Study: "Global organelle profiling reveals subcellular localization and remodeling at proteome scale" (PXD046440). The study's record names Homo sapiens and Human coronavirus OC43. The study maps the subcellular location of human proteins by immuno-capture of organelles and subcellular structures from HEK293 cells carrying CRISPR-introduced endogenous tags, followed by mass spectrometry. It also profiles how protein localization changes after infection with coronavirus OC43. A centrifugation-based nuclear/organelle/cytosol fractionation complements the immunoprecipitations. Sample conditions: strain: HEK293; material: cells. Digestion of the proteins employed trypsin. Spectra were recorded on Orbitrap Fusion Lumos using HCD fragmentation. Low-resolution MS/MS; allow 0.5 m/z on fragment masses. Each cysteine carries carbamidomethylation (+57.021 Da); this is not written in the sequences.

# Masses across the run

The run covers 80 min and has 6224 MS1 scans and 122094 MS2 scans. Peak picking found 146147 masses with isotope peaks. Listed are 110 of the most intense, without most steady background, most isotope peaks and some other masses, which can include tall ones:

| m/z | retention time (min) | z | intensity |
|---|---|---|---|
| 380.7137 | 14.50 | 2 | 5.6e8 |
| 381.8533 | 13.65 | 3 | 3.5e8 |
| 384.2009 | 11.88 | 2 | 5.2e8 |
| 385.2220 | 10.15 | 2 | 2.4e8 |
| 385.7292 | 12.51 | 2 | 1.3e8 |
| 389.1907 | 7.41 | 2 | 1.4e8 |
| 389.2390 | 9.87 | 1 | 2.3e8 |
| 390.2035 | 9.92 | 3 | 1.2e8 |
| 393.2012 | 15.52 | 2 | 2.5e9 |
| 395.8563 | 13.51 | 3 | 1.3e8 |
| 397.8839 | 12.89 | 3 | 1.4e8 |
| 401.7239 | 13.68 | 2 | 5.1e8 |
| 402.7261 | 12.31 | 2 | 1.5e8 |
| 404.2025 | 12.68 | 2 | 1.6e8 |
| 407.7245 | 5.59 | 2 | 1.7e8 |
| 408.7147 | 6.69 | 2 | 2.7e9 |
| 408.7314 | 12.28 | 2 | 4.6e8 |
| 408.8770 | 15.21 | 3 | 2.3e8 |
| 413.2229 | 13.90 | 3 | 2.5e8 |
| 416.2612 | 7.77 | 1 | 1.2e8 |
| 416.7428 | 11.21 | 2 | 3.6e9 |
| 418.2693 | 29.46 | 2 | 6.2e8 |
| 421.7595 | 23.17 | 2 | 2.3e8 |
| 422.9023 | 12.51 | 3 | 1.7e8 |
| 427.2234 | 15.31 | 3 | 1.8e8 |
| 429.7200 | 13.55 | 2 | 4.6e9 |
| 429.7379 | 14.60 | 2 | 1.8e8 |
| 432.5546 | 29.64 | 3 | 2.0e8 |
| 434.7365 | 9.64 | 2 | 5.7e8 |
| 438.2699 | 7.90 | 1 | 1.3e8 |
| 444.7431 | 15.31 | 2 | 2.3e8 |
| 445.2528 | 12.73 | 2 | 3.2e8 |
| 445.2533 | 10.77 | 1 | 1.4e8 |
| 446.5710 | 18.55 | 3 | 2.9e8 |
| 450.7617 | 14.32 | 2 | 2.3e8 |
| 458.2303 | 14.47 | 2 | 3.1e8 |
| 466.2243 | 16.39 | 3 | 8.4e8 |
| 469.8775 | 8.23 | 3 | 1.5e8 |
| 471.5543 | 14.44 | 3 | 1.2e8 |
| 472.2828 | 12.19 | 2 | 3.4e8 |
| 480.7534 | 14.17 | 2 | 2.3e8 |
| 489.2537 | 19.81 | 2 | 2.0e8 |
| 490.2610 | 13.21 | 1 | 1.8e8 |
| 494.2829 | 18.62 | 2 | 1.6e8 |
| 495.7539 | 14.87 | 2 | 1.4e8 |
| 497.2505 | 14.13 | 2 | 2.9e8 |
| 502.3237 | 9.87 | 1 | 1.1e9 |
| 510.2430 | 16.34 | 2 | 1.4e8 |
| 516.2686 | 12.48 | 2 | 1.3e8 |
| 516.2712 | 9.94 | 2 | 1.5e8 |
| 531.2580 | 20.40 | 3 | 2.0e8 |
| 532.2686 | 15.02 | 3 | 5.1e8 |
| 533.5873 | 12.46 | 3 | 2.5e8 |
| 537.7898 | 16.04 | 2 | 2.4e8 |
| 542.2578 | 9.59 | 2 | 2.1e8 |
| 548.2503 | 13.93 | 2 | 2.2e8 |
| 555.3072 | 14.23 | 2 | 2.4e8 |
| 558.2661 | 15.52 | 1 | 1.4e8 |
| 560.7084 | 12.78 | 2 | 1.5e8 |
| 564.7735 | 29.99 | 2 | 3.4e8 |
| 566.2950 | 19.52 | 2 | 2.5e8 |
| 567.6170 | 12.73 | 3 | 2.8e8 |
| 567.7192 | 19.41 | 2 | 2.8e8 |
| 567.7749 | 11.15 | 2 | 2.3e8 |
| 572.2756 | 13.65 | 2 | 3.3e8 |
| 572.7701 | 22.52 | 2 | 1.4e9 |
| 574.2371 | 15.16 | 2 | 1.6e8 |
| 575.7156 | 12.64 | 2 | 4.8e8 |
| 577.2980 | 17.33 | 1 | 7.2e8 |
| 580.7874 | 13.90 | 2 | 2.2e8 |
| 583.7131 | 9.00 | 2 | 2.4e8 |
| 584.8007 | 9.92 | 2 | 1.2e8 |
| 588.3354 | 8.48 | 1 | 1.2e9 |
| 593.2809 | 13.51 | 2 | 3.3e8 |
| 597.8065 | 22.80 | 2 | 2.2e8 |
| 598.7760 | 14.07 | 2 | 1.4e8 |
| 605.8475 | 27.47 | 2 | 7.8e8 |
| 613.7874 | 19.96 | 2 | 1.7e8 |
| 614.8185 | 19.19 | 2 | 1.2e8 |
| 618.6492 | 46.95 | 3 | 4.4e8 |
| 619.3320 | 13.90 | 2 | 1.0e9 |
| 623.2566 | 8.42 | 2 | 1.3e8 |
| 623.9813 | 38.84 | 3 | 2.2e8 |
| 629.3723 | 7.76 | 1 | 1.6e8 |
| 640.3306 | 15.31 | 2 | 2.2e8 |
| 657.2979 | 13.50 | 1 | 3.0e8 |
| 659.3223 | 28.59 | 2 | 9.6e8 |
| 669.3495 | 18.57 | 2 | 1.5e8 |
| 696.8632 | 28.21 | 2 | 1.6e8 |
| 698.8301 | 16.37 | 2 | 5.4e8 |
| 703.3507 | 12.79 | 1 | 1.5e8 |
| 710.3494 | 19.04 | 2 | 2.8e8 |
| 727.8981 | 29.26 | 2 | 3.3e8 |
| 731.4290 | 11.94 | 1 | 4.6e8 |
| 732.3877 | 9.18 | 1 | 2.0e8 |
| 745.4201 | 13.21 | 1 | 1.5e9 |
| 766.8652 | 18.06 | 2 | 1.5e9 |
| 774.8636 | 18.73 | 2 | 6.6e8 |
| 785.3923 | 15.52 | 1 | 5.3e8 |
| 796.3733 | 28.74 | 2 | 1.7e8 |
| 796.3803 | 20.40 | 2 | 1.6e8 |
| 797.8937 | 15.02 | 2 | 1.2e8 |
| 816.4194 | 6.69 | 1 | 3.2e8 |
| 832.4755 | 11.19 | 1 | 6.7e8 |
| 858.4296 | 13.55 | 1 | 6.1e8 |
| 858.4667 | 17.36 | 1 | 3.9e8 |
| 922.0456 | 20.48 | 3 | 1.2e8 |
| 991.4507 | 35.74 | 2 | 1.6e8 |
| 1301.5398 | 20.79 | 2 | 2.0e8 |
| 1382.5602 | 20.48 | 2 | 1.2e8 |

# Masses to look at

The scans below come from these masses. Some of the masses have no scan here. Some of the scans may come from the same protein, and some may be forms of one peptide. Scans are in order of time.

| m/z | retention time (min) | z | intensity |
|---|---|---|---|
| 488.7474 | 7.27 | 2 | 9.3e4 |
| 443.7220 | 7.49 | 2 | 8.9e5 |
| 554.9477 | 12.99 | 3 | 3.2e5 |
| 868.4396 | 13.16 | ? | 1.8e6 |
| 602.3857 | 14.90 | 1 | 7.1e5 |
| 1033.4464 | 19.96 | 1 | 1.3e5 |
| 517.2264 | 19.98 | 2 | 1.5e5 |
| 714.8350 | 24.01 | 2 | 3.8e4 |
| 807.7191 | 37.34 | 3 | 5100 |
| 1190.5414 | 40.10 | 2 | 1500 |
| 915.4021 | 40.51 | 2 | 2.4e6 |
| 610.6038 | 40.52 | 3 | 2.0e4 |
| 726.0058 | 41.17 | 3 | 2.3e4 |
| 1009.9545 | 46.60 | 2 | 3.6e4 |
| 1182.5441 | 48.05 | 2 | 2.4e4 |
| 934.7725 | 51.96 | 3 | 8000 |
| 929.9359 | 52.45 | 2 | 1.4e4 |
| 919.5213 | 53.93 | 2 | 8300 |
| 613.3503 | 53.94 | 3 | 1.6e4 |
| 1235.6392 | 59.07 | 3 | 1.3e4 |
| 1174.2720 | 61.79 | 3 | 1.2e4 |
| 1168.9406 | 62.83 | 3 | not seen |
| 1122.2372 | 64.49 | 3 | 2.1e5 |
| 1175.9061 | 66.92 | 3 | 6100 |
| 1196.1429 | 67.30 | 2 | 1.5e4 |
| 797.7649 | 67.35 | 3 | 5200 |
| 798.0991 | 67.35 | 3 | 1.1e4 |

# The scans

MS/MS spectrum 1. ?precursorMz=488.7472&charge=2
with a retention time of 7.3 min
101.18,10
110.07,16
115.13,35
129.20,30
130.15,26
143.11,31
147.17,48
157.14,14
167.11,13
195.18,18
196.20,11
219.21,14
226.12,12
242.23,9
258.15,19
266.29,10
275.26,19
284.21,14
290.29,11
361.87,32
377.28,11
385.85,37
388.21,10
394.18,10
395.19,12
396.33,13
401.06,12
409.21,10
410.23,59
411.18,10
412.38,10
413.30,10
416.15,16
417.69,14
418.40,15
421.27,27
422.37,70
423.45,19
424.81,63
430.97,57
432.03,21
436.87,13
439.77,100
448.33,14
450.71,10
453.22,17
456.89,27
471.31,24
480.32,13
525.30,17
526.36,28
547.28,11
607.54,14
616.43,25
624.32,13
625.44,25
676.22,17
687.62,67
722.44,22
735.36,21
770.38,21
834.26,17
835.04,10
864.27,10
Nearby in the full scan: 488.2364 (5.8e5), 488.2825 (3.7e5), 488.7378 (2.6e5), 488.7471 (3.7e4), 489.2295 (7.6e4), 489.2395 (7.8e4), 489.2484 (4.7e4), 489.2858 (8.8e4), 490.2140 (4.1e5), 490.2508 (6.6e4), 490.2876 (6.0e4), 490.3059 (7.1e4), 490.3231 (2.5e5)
Peaks accounted for: {"a(2)": 115.13, "y(1)-H2O": 129.20, "b(2)": 143.11, "y(1)": 147.17, "y(2)": 275.26, "b(3)": 290.29, "y(3)": 388.21, "y(5)": 616.43, "y(6)": 687.62}
Assignment: AAM(ox)ANNLQK
Confidence: very strong, 99%

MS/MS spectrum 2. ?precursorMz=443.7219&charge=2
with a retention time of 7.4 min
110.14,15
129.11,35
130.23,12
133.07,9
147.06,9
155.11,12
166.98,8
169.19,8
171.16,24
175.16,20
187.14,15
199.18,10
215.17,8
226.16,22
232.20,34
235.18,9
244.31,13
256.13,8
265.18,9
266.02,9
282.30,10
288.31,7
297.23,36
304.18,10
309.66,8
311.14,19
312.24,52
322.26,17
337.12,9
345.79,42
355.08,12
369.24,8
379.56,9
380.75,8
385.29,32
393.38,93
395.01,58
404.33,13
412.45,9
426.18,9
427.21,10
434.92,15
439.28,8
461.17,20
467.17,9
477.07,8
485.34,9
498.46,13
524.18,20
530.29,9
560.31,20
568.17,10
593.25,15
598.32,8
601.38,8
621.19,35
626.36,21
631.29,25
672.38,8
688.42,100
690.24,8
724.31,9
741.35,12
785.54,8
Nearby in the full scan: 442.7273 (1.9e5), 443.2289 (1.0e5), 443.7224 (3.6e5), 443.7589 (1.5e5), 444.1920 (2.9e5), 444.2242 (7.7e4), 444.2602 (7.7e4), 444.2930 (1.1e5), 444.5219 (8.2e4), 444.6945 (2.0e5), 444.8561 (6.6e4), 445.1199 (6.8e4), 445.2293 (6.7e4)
Peaks accounted for: {"a(2)": 171.16, "y(1)": 175.16, "b(2)": 199.18, "y(2)-NH3": 215.17, "y(2)": 232.20, "b(3)": 256.13, "y(8)²⁺": 393.38, "b(5)": 426.18, "precursor-H2O²⁺": 434.92, "y(4)": 461.17, "y(5)": 560.31, "y(6)": 631.29, "y(7)": 688.42, "y(8)": 785.54}
Assignment: TPGAVNDGR
Confidence: very strong, 99%

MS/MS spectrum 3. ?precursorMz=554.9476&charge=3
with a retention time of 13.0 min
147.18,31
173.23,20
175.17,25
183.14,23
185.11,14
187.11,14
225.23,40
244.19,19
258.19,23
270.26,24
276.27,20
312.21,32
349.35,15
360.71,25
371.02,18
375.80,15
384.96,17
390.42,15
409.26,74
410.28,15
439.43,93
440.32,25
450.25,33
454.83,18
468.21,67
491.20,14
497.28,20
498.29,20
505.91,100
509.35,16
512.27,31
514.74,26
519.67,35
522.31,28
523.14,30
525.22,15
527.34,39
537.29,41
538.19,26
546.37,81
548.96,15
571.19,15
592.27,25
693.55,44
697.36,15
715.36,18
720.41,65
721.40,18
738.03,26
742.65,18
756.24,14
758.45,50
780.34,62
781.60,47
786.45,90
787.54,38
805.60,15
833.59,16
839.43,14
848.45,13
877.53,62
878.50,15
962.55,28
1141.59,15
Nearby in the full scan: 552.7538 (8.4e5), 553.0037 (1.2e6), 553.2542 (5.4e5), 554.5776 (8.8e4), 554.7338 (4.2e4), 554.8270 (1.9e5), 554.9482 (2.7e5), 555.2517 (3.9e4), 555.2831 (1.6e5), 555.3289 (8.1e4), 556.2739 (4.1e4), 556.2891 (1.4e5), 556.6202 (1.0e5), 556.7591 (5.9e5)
Peaks accounted for: {"y(1)": 175.17, "y(2)": 312.21, "b(8)-H2O²⁺": 384.96, "y(3)": 409.26, "y(3)+i": 410.28, "y(8)²⁺": 439.43, "b(15)³⁺": 497.28, "y(10)-H2O²⁺": 509.35, "b(11)²⁺": 514.74, "y(4)": 522.31, "precursor-H2O³⁺": 548.96, "b(12)²⁺": 571.19, "y(6)": 693.55, "b(7)-H2O": 697.36, "b(7)": 715.36, "y(14)²⁺": 738.03, "y(7)": 780.34, "y(15)²⁺": 781.60, "b(8)": 786.45, "b(8)+i": 787.54, "y(8)": 877.53, "y(8)+i": 878.50, "b(12)": 1141.59}
Assignment: TSGREPSAPSGNLPHR
Confidence: very strong, 99%

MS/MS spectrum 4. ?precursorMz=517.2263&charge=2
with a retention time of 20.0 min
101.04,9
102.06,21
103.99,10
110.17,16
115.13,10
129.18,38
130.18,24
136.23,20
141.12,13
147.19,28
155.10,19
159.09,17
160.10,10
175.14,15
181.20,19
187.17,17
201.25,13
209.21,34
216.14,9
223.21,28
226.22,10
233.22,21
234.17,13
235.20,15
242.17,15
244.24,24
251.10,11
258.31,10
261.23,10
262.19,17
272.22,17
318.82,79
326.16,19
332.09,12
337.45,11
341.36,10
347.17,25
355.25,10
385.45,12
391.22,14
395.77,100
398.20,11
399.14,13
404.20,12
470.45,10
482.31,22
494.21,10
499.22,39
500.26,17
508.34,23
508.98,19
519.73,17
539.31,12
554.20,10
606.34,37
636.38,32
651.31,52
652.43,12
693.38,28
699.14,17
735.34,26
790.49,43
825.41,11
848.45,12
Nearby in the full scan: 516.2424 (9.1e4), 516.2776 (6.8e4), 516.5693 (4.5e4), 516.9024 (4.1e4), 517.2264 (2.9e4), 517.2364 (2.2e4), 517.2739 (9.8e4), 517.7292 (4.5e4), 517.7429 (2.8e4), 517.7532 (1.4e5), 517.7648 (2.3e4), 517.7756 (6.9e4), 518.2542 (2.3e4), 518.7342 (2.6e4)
Peaks accounted for: {"y(1)-H2O": 129.18, "imm Y": 136.23, "y(1)": 147.19, "a(2)": 181.20, "b(2)": 209.21, "y(2)": 262.19, "y(3)": 391.22, "precursor-H2O²⁺": 508.34, "y(4)": 554.20, "y(5)": 651.31, "y(5)+i": 652.43, "y(7)": 825.41}
Assignment: (pyro)-QPSSPYEDK
Confidence: very strong, 99%

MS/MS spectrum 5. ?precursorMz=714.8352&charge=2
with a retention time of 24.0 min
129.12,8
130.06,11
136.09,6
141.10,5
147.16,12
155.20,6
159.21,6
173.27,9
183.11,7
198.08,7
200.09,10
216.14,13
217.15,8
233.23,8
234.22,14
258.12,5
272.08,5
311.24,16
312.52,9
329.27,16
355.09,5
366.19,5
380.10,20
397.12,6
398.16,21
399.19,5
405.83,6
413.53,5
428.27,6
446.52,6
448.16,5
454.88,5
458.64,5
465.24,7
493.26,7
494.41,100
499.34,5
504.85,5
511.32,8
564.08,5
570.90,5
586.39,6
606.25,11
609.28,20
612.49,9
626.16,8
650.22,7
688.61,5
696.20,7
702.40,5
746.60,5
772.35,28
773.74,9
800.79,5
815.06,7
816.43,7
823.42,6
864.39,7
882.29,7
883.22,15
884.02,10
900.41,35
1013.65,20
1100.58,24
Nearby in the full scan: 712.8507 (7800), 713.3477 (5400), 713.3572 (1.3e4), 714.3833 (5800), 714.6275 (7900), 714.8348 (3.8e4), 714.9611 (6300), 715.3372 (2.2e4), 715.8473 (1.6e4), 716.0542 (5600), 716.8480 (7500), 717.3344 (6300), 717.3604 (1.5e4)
Peaks accounted for: {"y(1)-H2O": 129.12, "y(1)-NH3": 130.06, "imm Y": 136.09, "y(1)": 147.16, "a(2)": 173.27, "b(2)-H2O": 183.11, "y(2)-H2O": 216.14, "y(2)": 234.22, "b(3)-H2O": 311.24, "b(3)": 329.27, "y(3)-NH3": 380.10, "y(3)": 397.12, "b(4)-H2O": 398.16, "y(4)": 494.41, "b(5)-H2O": 511.32, "y(5)": 609.28, "y(6)": 772.35, "y(7)": 900.41, "y(8)": 1013.65, "y(9)": 1100.58}
Assignment: EAQSIQYDPYSK
Confidence: very strong, 99%

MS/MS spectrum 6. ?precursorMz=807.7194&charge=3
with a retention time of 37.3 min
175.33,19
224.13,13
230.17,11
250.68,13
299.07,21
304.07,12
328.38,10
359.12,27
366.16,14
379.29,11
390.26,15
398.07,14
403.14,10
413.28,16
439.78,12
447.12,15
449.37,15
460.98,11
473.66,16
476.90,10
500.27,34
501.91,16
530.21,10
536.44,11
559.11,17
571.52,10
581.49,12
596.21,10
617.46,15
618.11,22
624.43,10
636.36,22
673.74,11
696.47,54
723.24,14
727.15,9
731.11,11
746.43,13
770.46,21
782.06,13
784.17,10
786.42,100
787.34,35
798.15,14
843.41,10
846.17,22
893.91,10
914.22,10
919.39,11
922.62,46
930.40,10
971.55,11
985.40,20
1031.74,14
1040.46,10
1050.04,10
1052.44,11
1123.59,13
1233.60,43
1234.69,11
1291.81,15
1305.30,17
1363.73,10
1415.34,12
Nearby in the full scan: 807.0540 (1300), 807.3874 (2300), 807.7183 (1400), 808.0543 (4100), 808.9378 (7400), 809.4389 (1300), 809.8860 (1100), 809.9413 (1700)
Peaks accounted for: {"y(1)": 175.33, "y(4)²⁺": 250.68, "y(2)": 304.07, "b(4)-H2O": 390.26, "y(3)": 403.14, "y(4)": 500.27, "y(9)²⁺": 559.11, "b(6)": 636.36, "y(6)": 696.47, "b(14)²⁺": 746.43, "b(8)-H2O": 786.42, "b(8)-H2O+i": 787.34, "y(7)": 843.41, "y(16)²⁺": 893.91, "y(8)": 930.40}
Assignment: AAQHDLPASEGEVWSM(ox)PVPVER
Confidence: strong, 90%

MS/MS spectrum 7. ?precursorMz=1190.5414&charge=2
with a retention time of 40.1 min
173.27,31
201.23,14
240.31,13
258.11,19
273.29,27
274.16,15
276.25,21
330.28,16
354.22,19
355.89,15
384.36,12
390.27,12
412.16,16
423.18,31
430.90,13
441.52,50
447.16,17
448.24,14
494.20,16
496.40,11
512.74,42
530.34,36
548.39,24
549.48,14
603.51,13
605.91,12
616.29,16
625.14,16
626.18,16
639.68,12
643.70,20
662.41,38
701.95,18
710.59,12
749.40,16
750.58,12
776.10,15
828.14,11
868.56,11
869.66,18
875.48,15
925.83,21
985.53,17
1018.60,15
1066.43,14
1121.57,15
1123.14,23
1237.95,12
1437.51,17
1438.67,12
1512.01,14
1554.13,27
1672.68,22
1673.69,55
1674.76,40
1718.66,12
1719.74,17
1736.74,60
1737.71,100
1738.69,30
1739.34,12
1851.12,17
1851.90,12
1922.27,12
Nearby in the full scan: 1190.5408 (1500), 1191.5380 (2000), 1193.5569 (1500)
Peaks accounted for: {"b(2)-H2O": 240.31, "b(2)": 258.11, "y(2)": 276.25, "b(3)-H2O": 354.22, "b(5)": 530.34, "y(5)": 603.51, "b(6)-NH3": 626.18, "y(16)²⁺": 925.83, "y(9)": 1121.57, "y(15)": 1736.74}
Assignment: EQNSALPTSSQDEELM(ox)EVVEK isolated at M+1
Confidence: moderate, 75%
Also possible: EQNSALPTSSQ(deam)DEELM(ox)EVVEK - very weak, 10%
The 1 Da shift has two readings: isotope or deamidation.

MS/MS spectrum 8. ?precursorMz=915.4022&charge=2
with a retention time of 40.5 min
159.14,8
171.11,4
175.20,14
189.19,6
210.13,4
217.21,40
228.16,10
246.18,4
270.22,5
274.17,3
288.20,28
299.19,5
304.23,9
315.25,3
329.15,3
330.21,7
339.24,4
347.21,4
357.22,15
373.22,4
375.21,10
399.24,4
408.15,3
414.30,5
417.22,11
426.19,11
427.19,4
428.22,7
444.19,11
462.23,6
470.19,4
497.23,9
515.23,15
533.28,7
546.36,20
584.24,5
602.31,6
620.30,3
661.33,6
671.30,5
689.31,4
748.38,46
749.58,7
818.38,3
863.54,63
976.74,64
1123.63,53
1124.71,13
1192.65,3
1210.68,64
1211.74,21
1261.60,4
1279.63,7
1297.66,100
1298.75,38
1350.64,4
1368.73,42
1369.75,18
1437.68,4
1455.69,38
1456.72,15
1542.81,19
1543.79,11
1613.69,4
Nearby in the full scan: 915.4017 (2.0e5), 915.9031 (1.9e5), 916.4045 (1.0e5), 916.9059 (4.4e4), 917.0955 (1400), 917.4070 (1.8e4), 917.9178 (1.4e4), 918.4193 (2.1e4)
Peaks accounted for: {"y(1)": 175.20, "a(2)": 189.19, "b(2)": 217.21, "b(3)-H2O": 270.22, "b(3)": 288.20, "y(2)": 304.23, "a(4)": 347.21, "b(4)-H2O": 357.22, "b(4)": 375.21, "y(3)-H2O": 399.24, "y(3)": 417.22, "b(5)-H2O": 444.19, "b(5)": 462.23, "b(6)-H2O": 515.23, "b(6)": 533.28, "y(4)": 546.36, "b(7)-H2O": 602.31, "b(7)": 620.30, "y(5)": 661.33, "b(8)-H2O": 689.31, "y(6)": 748.38, "y(6)+i": 749.58, "y(7)": 863.54, "y(8)": 976.74, "y(9)": 1123.63, "y(9)+i": 1124.71, "y(10)-H2O": 1192.65, "y(10)": 1210.68, "y(10)+i": 1211.74, "y(11)-H2O": 1279.63, "y(11)": 1297.66, "y(11)+i": 1298.75, "y(12)-H2O": 1350.64, "y(12)": 1368.73, "y(12)+i": 1369.75, "y(13)-H2O": 1437.68, "y(13)": 1455.69, "y(13)+i": 1456.72, "y(14)": 1542.81, "y(14)+i": 1543.79, "y(15)": 1613.69}
Assignment: TDASSASSFLDSDELER
Confidence: very strong, 99%

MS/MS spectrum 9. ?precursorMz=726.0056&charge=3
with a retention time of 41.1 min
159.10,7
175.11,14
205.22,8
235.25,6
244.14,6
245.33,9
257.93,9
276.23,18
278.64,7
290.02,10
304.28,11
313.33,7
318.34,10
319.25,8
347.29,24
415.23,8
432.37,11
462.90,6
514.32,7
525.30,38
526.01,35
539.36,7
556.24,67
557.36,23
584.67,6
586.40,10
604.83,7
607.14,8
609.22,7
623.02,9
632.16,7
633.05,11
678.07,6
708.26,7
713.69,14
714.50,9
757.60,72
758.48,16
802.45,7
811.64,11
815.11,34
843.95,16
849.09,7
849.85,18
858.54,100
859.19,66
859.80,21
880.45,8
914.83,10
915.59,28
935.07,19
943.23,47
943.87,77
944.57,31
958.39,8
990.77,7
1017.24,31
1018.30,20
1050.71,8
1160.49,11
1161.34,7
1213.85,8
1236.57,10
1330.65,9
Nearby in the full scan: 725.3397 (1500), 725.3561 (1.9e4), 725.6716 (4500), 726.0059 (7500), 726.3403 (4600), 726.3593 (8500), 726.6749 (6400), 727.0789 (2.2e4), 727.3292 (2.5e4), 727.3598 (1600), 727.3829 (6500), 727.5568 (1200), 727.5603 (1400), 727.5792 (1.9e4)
Peaks accounted for: {"y(1)": 175.11, "y(4)²⁺": 278.64, "b(3)": 290.02, "y(2)-H2O": 313.33, "b(4)": 347.29, "y(9)²⁺": 525.30, "y(4)-NH3": 539.36, "y(4)": 556.24, "y(4)+i": 557.36, "y(11)²⁺": 632.16, "y(12)²⁺": 713.69, "y(13)²⁺": 757.60, "y(14)²⁺": 815.11, "y(15)²⁺": 858.54, "b(17)²⁺": 859.19, "y(16)²⁺": 914.83, "y(17)²⁺": 943.87, "y(18)²⁺": 1017.24}
Assignment: AAFGISDSYVDGSSFDPQRR isolated at M+1
Confidence: strong, 90%

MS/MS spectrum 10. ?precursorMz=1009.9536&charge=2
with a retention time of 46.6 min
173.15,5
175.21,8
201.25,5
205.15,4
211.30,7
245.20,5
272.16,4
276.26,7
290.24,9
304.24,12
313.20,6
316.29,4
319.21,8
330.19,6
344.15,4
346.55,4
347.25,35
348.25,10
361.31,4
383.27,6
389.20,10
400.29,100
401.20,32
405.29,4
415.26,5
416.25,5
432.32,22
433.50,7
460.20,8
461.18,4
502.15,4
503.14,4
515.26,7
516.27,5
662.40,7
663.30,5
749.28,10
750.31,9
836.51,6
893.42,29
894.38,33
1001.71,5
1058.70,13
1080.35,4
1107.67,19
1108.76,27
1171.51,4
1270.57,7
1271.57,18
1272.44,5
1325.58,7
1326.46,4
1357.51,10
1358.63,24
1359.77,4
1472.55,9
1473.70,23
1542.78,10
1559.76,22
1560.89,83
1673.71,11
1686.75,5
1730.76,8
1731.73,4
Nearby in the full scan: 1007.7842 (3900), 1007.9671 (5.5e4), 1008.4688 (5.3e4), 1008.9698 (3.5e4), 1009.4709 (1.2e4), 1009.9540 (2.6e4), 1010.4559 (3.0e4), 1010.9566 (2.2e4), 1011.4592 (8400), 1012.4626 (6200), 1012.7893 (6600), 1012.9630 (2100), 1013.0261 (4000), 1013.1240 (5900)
Peaks accounted for: {"y(1)": 175.21, "b(3)-H2O": 272.16, "b(3)": 290.24, "a(4)": 319.21, "b(4)-NH3": 330.19, "b(4)": 347.25, "y(3)-NH3": 383.27, "y(3)": 400.29, "y(3)+i": 401.20, "a(5)": 432.32, "b(5)": 460.20, "y(4)": 515.26, "b(8) or y(6)": 749.28, "y(7)": 836.51, "y(8)": 893.42, "b(9)-H2O": 894.38, "y(10)": 1107.67, "y(12) or b(14)": 1357.51, "y(13)": 1472.55, "y(14)-NH3": 1542.78, "y(14)": 1559.76}
Assignment: AAFGISDSYVDGSSFDPQR
Confidence: very strong, 99%

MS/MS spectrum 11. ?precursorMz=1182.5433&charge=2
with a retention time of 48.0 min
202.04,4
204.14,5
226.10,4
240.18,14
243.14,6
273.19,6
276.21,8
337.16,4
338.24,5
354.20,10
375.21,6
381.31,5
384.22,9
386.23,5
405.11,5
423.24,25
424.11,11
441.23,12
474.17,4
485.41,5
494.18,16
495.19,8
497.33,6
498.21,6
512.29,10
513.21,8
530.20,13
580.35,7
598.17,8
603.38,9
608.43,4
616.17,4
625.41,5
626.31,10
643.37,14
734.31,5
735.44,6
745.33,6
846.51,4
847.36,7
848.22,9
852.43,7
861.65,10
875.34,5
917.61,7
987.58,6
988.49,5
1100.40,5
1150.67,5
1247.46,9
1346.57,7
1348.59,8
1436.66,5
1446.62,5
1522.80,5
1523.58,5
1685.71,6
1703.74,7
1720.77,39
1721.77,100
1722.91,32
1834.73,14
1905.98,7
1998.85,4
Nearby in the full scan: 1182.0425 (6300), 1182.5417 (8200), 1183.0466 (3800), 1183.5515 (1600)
Peaks accounted for: {"b(2)-H2O": 240.18, "y(2)": 276.21, "b(3)-H2O": 354.20, "y(3)": 375.21, "b(4)-H2O": 441.23, "y(4)": 474.17, "b(5)-H2O": 512.29, "b(5)": 530.20, "y(5)": 603.38, "b(6)-H2O": 625.41, "b(6)-NH3": 626.31, "b(6)": 643.37, "y(6)": 734.31, "y(7)": 847.36, "y(15)-H2O²⁺": 852.43, "y(15)²⁺": 861.65, "y(12)": 1436.66, "y(15)-H2O": 1703.74, "y(15)": 1721.77, "y(15)+i": 1722.91, "y(16)": 1834.73, "y(17)": 1905.98}
Assignment: EQNSALPTSSQ(deam)DEELMEVVEK
Confidence: moderate, 70%
Also possible: EQNSALPTSSQDEELMEVVEK isolated at M+1 - very weak, 15%
The 1 Da shift has two readings: isotope or deamidation.

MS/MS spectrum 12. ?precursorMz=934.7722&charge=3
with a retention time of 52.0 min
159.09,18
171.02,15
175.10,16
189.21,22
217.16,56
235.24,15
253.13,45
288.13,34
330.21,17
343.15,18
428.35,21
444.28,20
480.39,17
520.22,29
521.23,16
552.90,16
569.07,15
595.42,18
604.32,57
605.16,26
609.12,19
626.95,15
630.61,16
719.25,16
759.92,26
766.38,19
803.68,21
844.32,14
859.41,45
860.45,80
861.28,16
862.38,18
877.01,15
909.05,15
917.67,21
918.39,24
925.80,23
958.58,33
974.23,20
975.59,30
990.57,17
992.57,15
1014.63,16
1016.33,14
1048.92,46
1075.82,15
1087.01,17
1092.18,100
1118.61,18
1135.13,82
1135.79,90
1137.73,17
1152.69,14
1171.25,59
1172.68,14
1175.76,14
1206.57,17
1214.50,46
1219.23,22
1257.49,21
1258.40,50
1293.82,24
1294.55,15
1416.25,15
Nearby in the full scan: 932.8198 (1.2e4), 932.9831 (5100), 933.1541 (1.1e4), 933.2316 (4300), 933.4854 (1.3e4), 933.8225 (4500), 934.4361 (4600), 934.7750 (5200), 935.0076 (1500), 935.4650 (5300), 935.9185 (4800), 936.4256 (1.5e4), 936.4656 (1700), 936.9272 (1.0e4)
Peaks accounted for: {"y(1)": 175.10, "a(2)": 189.21, "b(2)": 217.16, "b(3)": 288.13, "b(5)-H2O": 444.28, "y(6)": 604.32, "y(6)+i": 605.16, "y(7)": 719.25, "y(16)²⁺": 860.45, "y(17)-H2O²⁺": 909.05, "y(17)²⁺": 918.39, "y(10)": 990.57, "y(21)²⁺": 1135.13, "b(23)-H2O²⁺": 1175.76, "y(23)²⁺": 1214.50}
Assignment: TDASSASSFLDSDELERTGIDLGTTGR isolated at M+1
Confidence: weak, 45%

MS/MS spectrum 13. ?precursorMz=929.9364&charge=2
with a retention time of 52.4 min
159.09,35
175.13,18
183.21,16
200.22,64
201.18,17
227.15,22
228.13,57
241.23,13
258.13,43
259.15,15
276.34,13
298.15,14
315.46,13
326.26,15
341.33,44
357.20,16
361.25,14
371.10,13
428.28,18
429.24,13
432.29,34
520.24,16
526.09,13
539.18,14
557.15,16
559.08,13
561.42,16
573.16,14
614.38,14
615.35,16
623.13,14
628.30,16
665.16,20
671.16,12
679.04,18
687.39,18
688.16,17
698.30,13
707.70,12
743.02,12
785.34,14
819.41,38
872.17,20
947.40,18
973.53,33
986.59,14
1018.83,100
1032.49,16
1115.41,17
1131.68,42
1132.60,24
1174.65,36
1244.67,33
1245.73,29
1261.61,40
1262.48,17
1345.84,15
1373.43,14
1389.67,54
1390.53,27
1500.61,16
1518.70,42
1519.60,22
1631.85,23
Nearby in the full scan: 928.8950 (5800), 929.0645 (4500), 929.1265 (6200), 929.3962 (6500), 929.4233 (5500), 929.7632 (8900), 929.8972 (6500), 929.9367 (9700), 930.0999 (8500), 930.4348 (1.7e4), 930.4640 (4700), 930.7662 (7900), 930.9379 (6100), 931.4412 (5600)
Peaks accounted for: {"imm W": 159.09, "y(3)-H2O": 298.15, "b(3)": 357.20, "b(4)": 428.28, "b(5)-H2O": 539.18, "b(5)": 557.15, "y(6)": 615.35, "b(6)": 628.30, "b(9)": 986.59, "b(10)": 1115.41, "b(11)": 1244.67, "b(11)+i": 1245.73, "b(12)": 1373.43}
Assignment: VAWAEADENEEEAVILA
Confidence: strong, 90%

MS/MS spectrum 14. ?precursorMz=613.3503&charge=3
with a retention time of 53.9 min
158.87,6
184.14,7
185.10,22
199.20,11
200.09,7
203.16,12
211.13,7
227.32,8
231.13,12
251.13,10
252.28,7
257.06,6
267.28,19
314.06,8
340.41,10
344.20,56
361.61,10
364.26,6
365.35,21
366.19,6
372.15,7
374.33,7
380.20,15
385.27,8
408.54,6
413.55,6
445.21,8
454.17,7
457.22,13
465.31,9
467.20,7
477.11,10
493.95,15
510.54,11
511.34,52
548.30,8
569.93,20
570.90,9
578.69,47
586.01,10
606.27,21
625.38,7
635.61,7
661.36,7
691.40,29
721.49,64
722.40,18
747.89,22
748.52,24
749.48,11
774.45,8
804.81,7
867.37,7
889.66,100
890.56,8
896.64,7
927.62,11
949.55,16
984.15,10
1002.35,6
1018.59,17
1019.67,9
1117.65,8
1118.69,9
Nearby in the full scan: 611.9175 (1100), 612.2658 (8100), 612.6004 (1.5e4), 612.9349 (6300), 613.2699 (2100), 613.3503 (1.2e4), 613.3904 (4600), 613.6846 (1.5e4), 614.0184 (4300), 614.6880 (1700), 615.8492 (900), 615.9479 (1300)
Peaks accounted for: {"a(2)": 203.16, "b(2)": 231.13, "b(3)": 344.20, "y(9)²⁺": 445.21, "b(4)": 457.22, "y(5)": 511.34, "y(11)²⁺": 578.69, "y(13)²⁺": 691.40, "y(7)": 721.49, "y(7)+i": 722.40, "y(14)²⁺": 747.89, "y(15)²⁺": 804.81, "y(9)": 889.66, "y(9)+i": 890.56, "b(8)": 949.55, "y(10)": 1018.59, "y(10)+i": 1019.67, "b(10)": 1117.65}
Assignment: DDILIIHEPAPLPGPLK
Confidence: very strong, 99%

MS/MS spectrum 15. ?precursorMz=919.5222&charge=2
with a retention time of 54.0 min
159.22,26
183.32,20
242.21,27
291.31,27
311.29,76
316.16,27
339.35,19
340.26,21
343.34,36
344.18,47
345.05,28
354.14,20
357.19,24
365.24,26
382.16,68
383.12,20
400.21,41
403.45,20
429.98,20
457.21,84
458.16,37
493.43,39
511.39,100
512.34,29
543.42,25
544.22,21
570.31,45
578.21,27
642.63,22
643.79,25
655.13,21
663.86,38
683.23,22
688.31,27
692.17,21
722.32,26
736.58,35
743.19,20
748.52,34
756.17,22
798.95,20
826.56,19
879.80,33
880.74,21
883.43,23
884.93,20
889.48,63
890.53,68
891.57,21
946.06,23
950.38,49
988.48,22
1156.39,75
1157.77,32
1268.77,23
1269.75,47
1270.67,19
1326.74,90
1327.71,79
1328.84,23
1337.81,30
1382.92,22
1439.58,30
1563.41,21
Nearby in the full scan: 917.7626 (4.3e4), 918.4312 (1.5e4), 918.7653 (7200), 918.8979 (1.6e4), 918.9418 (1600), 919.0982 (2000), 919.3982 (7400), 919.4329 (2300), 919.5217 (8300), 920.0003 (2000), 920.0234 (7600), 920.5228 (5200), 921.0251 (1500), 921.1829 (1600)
Same neutral mass as scan 14, in a different charge state and at about the same time. Recurring here: scan 14's b(3), b(4), y(5) and y(9).
Peaks accounted for: {"y(2)-H2O": 242.21, "a(3)": 316.16, "y(3)-NH3": 340.26, "b(3)": 344.18, "y(3)": 357.19, "b(4)": 457.21, "y(5)": 511.39, "y(5)+i": 512.34, "b(5)": 570.31, "y(9)": 889.48, "y(12)": 1268.77}
Assignment: DDILIIHEPAPLPGPLK
Confidence: strong, 90%

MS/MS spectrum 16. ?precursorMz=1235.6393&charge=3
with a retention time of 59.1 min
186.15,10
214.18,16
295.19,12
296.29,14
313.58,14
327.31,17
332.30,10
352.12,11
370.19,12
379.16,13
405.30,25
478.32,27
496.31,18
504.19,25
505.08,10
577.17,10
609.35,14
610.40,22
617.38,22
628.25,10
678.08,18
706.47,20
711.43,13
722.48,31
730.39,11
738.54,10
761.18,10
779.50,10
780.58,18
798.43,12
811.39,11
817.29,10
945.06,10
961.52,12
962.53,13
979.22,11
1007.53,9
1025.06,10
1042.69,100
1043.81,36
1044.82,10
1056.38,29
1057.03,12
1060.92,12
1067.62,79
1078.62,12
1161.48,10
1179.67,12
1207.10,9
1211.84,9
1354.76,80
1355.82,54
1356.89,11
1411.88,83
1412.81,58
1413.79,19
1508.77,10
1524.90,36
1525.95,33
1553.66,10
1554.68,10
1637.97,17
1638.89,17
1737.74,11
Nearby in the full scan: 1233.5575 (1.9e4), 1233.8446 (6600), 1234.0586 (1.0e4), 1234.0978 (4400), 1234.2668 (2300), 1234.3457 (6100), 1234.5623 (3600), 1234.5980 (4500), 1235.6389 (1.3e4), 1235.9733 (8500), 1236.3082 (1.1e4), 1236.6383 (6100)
Peaks accounted for: {"a(2)": 186.15, "b(2)": 214.18, "b(3)": 327.31, "y(3)": 405.30, "y(4)": 504.19, "y(4)+i": 505.08, "b(6)-H2O": 610.40, "y(5)": 617.38, "b(6)": 628.25, "y(12)²⁺": 678.08, "y(13)²⁺": 706.47, "b(7)-H2O": 711.43, "y(6)": 730.39, "b(8)-H2O": 798.43, "b(9)-H2O": 961.52, "b(9)-NH3": 962.53, "b(20)-H2O²⁺": 1025.06, "y(9)": 1042.69, "y(9)+i": 1043.81, "b(10)": 1078.62, "b(11)": 1179.67, "y(12)": 1354.76, "y(12)+i": 1355.82, "y(13)": 1411.88, "y(13)+i": 1412.81, "y(14)": 1524.90, "y(14)+i": 1525.95, "b(15)-NH3": 1554.68, "y(15)": 1637.97, "y(15)+i": 1638.89}
Assignment: NVIATETSYVTGSTM(ox)PPTTVILGPSQPQSLIVTER isolated at M+1
Confidence: weak, 40%
Also possible: NVIATETSYVTGSTM(ox)PPTTVILGPSQ(deam)PQSLIVTER - very weak, 25%; NVIATETSYVTGSTM(ox)PPTTVILGPSQPQ(deam)SLIVTER - very weak, 10%

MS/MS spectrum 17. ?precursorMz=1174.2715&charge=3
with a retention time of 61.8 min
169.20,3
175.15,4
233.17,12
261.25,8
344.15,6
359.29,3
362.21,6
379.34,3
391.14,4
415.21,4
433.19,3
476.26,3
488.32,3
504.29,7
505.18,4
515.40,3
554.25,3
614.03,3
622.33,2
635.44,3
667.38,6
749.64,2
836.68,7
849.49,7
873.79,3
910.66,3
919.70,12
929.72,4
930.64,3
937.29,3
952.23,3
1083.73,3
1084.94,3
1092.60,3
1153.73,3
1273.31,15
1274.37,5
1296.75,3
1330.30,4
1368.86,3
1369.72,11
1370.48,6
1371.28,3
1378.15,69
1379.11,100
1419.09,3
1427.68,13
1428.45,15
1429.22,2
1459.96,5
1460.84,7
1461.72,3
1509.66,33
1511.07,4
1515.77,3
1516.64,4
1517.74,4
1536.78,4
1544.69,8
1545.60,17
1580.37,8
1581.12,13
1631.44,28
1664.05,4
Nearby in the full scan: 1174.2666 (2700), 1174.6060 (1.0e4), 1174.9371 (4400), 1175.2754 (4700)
Peaks accounted for: {"y(1)": 175.15, "a(2)": 233.17, "b(2)": 261.25, "b(3)-H2O": 344.15, "b(3)": 362.21, "b(4)-H2O": 415.21, "b(4)": 433.19, "b(5)": 504.29, "y(4)": 515.40, "b(6)": 667.38, "y(16)²⁺": 910.66, "y(19)-H2O²⁺": 1083.73, "y(19)²⁺": 1092.60, "y(22)²⁺": 1273.31, "y(24)²⁺": 1378.15, "y(25)²⁺": 1427.68, "y(13)": 1460.84, "y(13)+i": 1461.72, "y(26)²⁺": 1509.66, "y(28)²⁺": 1580.37}
Assignment: M(ox)ITAAYVPLPTYHNLFPDSMTATQ(deam)LLVPSRR
Confidence: moderate, 75%
Also possible: M(ox)ITAAYVPLPTYHN(deam)LFPDSMTATQLLVPSRR - very weak, 10%
These differ only in where the modification sits.

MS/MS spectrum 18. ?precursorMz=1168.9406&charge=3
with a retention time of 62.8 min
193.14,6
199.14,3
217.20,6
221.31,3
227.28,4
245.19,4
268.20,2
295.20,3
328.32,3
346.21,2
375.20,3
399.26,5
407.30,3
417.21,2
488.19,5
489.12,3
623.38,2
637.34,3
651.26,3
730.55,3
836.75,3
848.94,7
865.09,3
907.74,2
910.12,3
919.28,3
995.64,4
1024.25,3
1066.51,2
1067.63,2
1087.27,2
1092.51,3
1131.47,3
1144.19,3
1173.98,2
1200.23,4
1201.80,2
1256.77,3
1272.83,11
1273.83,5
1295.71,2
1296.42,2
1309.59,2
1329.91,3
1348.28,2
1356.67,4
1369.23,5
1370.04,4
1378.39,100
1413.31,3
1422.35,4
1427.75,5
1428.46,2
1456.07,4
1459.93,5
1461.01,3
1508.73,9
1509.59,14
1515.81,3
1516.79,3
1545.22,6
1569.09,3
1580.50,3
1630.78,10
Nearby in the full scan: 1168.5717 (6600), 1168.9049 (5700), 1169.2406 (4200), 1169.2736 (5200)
Peaks accounted for: {"a(2)": 217.20, "b(2)": 245.19, "b(3)": 346.21, "b(4)-H2O": 399.26, "b(4)": 417.21, "b(5)": 488.19, "b(6)": 651.26, "y(16)²⁺": 910.12, "y(19)²⁺": 1092.51, "y(22)²⁺": 1272.83, "y(23)²⁺": 1329.91, "y(24)²⁺": 1378.39, "y(25)²⁺": 1427.75, "y(13)": 1459.93, "y(13)+i": 1461.01, "y(26)²⁺": 1509.59, "y(28)²⁺": 1580.50, "y(29)²⁺": 1630.78}
Assignment: MITAAYVPLPTYHN(deam)LFPDSMTATQLLVPSRR
Confidence: weak, 50%
Also possible: MITAAYVPLPTYHNLFPDSMTATQ(deam)LLVPSRR - very weak, 30%
These differ only in where the modification sits.

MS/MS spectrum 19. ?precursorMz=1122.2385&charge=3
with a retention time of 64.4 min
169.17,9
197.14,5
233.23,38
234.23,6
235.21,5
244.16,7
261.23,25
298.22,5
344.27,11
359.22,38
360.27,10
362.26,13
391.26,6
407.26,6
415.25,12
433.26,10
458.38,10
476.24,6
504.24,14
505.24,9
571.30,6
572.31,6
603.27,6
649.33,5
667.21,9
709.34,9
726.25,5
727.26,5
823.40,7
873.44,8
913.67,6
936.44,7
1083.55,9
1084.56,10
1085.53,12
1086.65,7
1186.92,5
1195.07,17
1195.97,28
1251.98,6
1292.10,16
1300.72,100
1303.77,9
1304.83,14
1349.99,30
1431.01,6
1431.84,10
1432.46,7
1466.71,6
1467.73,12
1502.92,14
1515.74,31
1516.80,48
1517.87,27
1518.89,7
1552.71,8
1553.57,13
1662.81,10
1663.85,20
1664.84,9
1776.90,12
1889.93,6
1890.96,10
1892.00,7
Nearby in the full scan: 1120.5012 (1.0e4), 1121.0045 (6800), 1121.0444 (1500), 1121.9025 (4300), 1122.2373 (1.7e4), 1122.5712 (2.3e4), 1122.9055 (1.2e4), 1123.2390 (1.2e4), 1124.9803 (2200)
Peaks accounted for: {"a(2)": 233.23, "b(2)": 261.23, "b(3)-H2O": 344.27, "y(3)": 359.22, "y(3)+i": 360.27, "b(3)": 362.26, "y(7)²⁺": 407.26, "b(4)-H2O": 415.25, "b(4)": 433.26, "y(4)": 458.38, "a(5)": 476.24, "b(5)": 504.24, "y(5)": 571.30, "b(6)-H2O": 649.33, "b(6)": 667.21, "y(15)-H2O²⁺": 823.40, "y(21)²⁺": 1195.07, "y(22)²⁺": 1251.98, "y(12)": 1304.83, "y(24)²⁺": 1349.99, "y(26)²⁺": 1466.71, "y(14)": 1516.80, "y(14)+i": 1517.87, "y(15)": 1663.85, "y(15)+i": 1664.84, "y(16)": 1776.90, "y(17)": 1890.96, "y(17)+i": 1892.00}
Assignment: M(ox)ITAAYVPLPTYHNLFPDSMTATQ(deam)LLVPSR
Confidence: weak, 50%
Also possible: M(ox)ITAAYVPLPTYHN(deam)LFPDSMTATQLLVPSR - very weak, 10%
These differ only in where the modification sits.

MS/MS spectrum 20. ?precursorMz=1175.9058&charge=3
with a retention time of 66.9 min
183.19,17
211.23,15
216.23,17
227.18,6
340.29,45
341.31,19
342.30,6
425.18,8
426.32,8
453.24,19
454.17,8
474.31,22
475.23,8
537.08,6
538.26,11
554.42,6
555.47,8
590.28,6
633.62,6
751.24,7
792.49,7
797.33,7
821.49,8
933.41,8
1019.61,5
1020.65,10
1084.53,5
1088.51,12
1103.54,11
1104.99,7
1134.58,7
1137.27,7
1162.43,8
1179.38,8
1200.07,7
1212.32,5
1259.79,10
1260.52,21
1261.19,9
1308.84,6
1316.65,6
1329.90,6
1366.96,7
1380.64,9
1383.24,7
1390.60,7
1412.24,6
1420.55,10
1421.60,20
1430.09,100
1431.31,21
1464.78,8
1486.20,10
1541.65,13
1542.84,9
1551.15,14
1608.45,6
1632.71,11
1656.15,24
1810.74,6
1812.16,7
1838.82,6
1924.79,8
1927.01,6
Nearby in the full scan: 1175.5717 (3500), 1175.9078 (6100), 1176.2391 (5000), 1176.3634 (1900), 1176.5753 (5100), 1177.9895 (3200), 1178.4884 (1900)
Peaks accounted for: {"b(2)": 216.23, "y(3)": 474.31, "y(3)+i": 475.23, "b(5)-NH3": 538.26, "b(5)": 555.47, "y(8)": 1019.61, "y(19)²⁺": 1088.51, "y(9)": 1134.58, "y(20)²⁺": 1162.43, "y(22)²⁺": 1260.52, "y(23)²⁺": 1316.65, "y(25)²⁺": 1430.09, "y(26)²⁺": 1486.20, "y(27)-H2O²⁺": 1541.65, "y(27)²⁺": 1551.15, "y(29)²⁺": 1656.15, "y(16)": 1810.74}
Assignment: SQPIEIPELPVFHLN(deam)SSGTNTEDSELTDWLR
Confidence: weak, 60%
Also possible: SQPIEIPELPVFHLNSSGTN(deam)TEDSELTDWLR - very weak, 30%
These differ only in where the modification sits.

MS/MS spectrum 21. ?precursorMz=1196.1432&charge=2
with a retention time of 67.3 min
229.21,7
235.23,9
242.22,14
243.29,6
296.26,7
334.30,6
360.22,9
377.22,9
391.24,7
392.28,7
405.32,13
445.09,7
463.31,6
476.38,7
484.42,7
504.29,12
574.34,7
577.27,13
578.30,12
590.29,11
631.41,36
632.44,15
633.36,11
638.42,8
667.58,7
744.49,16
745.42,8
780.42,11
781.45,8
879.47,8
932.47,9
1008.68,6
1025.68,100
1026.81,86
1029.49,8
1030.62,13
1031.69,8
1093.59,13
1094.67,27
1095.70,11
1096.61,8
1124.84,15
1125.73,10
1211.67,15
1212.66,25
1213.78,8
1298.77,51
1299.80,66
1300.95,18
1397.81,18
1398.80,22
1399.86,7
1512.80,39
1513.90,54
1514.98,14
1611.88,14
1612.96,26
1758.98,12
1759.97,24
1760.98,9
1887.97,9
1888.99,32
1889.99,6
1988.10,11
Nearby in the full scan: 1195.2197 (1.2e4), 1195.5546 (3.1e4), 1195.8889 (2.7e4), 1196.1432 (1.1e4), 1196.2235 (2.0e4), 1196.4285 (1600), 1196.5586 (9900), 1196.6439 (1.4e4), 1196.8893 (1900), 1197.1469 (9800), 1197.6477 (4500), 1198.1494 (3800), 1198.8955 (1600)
Peaks accounted for: {"b(3)": 242.22, "y(3)": 360.22, "a(4)": 377.22, "b(4)": 405.32, "a(5)": 476.38, "b(5)": 504.29, "y(5)": 574.34, "y(6)": 631.41, "y(6)+i": 632.44, "b(6)": 633.36, "y(7)": 744.49, "y(7)+i": 745.42, "b(7)": 780.42, "b(8)": 879.47, "y(10)-NH3": 1008.68, "y(10)": 1025.68, "b(10)": 1093.59, "y(11)": 1124.84, "y(11)+i": 1125.73, "y(12)": 1211.67, "y(13)": 1298.77, "y(14)": 1397.81, "y(15)": 1512.80, "y(16)": 1611.88, "y(17)": 1758.98, "y(18)": 1887.97}
Assignment: GIAYVEFVDVSSVPLAIGLTGQR
Confidence: very strong, 99%

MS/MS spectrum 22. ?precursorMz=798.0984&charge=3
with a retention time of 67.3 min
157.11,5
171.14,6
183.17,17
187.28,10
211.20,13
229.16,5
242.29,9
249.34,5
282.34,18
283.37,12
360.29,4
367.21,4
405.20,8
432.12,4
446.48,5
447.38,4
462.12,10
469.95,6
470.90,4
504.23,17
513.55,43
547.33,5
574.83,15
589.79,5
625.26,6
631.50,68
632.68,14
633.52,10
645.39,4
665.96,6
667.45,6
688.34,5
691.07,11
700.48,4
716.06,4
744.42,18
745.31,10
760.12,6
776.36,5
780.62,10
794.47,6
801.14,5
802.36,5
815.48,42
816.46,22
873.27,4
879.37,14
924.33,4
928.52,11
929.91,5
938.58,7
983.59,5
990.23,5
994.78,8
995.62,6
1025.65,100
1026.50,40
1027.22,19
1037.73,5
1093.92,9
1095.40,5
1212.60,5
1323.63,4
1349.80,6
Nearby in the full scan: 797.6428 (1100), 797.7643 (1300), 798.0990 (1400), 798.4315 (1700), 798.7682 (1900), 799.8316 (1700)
Peaks accounted for: {"y(1)-H2O": 157.11, "b(2)": 171.14, "b(3)": 242.29, "y(3)": 360.29, "b(4)": 405.20, "b(5)": 504.23, "y(10)²⁺": 513.55, "y(6)": 631.50, "y(6)+i": 632.68, "y(7)": 744.42, "y(7)+i": 745.31, "y(8)": 815.48, "y(8)+i": 816.46, "b(8)": 879.37, "y(9)": 928.52, "y(10)": 1025.65, "y(10)+i": 1026.50}
Assignment: GIAYVEFVDVSSVPLAIGLTGQR isolated at M+1
Confidence: strong, 85%

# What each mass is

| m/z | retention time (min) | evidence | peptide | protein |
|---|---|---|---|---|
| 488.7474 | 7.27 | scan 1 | AAM(ox)ANNLQK | RBM39 (or a close relative) |
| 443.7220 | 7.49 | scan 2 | TPGAVNDGR | KIAA1549 |
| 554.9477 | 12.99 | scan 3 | TSGREPSAPSGNLPHR | KIAA1549 |
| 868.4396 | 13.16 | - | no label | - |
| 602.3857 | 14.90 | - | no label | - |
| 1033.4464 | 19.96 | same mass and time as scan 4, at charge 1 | (pyro)-QPSSPYEDK | SRRM2 |
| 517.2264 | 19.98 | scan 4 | (pyro)-QPSSPYEDK | SRRM2 |
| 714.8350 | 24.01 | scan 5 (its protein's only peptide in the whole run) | EAQSIQYDPYSK | HYLS1 (rests on one peptide) |
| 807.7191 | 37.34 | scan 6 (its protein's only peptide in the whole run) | AAQHDLPASEGEVWSM(ox)PVPVER | KATNA1 (rests on one peptide) |
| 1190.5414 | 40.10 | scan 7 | EQNSALPTSSQDEELM(ox)EVVEK isolated at M+1 (uncertain) | SRRM2 |
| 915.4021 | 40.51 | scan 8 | TDASSASSFLDSDELER | RBM39 |
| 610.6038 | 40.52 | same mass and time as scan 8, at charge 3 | TDASSASSFLDSDELER | RBM39 |
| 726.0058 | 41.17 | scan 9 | AAFGISDSYVDGSSFDPQRR isolated at M+1 | SRRM2 |
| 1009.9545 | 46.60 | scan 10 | AAFGISDSYVDGSSFDPQR | SRRM2 |
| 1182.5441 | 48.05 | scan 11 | EQNSALPTSSQ(deam)DEELMEVVEK (uncertain) | SRRM2 |
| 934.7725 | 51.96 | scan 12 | TDASSASSFLDSDELERTGIDLGTTGR isolated at M+1 (only a guess) | RBM39, if the peptide is right |
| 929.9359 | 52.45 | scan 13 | VAWAEADENEEEAVILA | DDRGK1 |
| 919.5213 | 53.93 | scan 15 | DDILIIHEPAPLPGPLK | KIAA1549 |
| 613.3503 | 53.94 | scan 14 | DDILIIHEPAPLPGPLK | KIAA1549 |
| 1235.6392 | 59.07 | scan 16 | NVIATETSYVTGSTM(ox)PPTTVILGPSQPQSLIVTER isolated at M+1 (only a guess) | DSG2, if the peptide is right |
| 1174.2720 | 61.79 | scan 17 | M(ox)ITAAYVPLPTYHNLFPDSMTATQ(deam)LLVPSRR (site uncertain) | RBM39 |
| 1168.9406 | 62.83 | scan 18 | MITAAYVPLPTYHN(deam)LFPDSMTATQLLVPSRR (only a guess) | RBM39, if the peptide is right |
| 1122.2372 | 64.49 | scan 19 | M(ox)ITAAYVPLPTYHNLFPDSMTATQ(deam)LLVPSR (only a guess) | RBM39, if the peptide is right |
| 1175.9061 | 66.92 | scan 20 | SQPIEIPELPVFHLN(deam)SSGTNTEDSELTDWLR (site uncertain) | MAP3K5 |
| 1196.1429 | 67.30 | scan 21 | GIAYVEFVDVSSVPLAIGLTGQR | RBM39 |
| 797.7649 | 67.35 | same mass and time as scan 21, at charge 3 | GIAYVEFVDVSSVPLAIGLTGQR | RBM39 |
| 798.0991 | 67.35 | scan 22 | GIAYVEFVDVSSVPLAIGLTGQR isolated at M+1 | RBM39 |

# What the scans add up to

- Scans 1, 8, 17, 21 and 22: 4 peptides of RNA-binding protein 39 (RBM39, Q14498). These scans cover residues 195-217, 236-244, 330-346 and 500-530 of its 530 residues. 1 of the peptides could also come from a close relative. Scans 12, 18 and 19 may belong here too.
- Scans 2, 3, 14 and 15: 3 peptides of UPF0606 protein KIAA1549 (KIAA1549, Q9HCM3). These scans cover residues 1366-1382, 1433-1441 and 1886-1901 of its 1950 residues.
- Scans 4, 7, 9, 10 and 11: 4 peptides of Serine/arginine repetitive matrix protein 2 (SRRM2, Q9UQ35). These scans cover residues 137-156, 330-338 and 1224-1244 of its 2752 residues.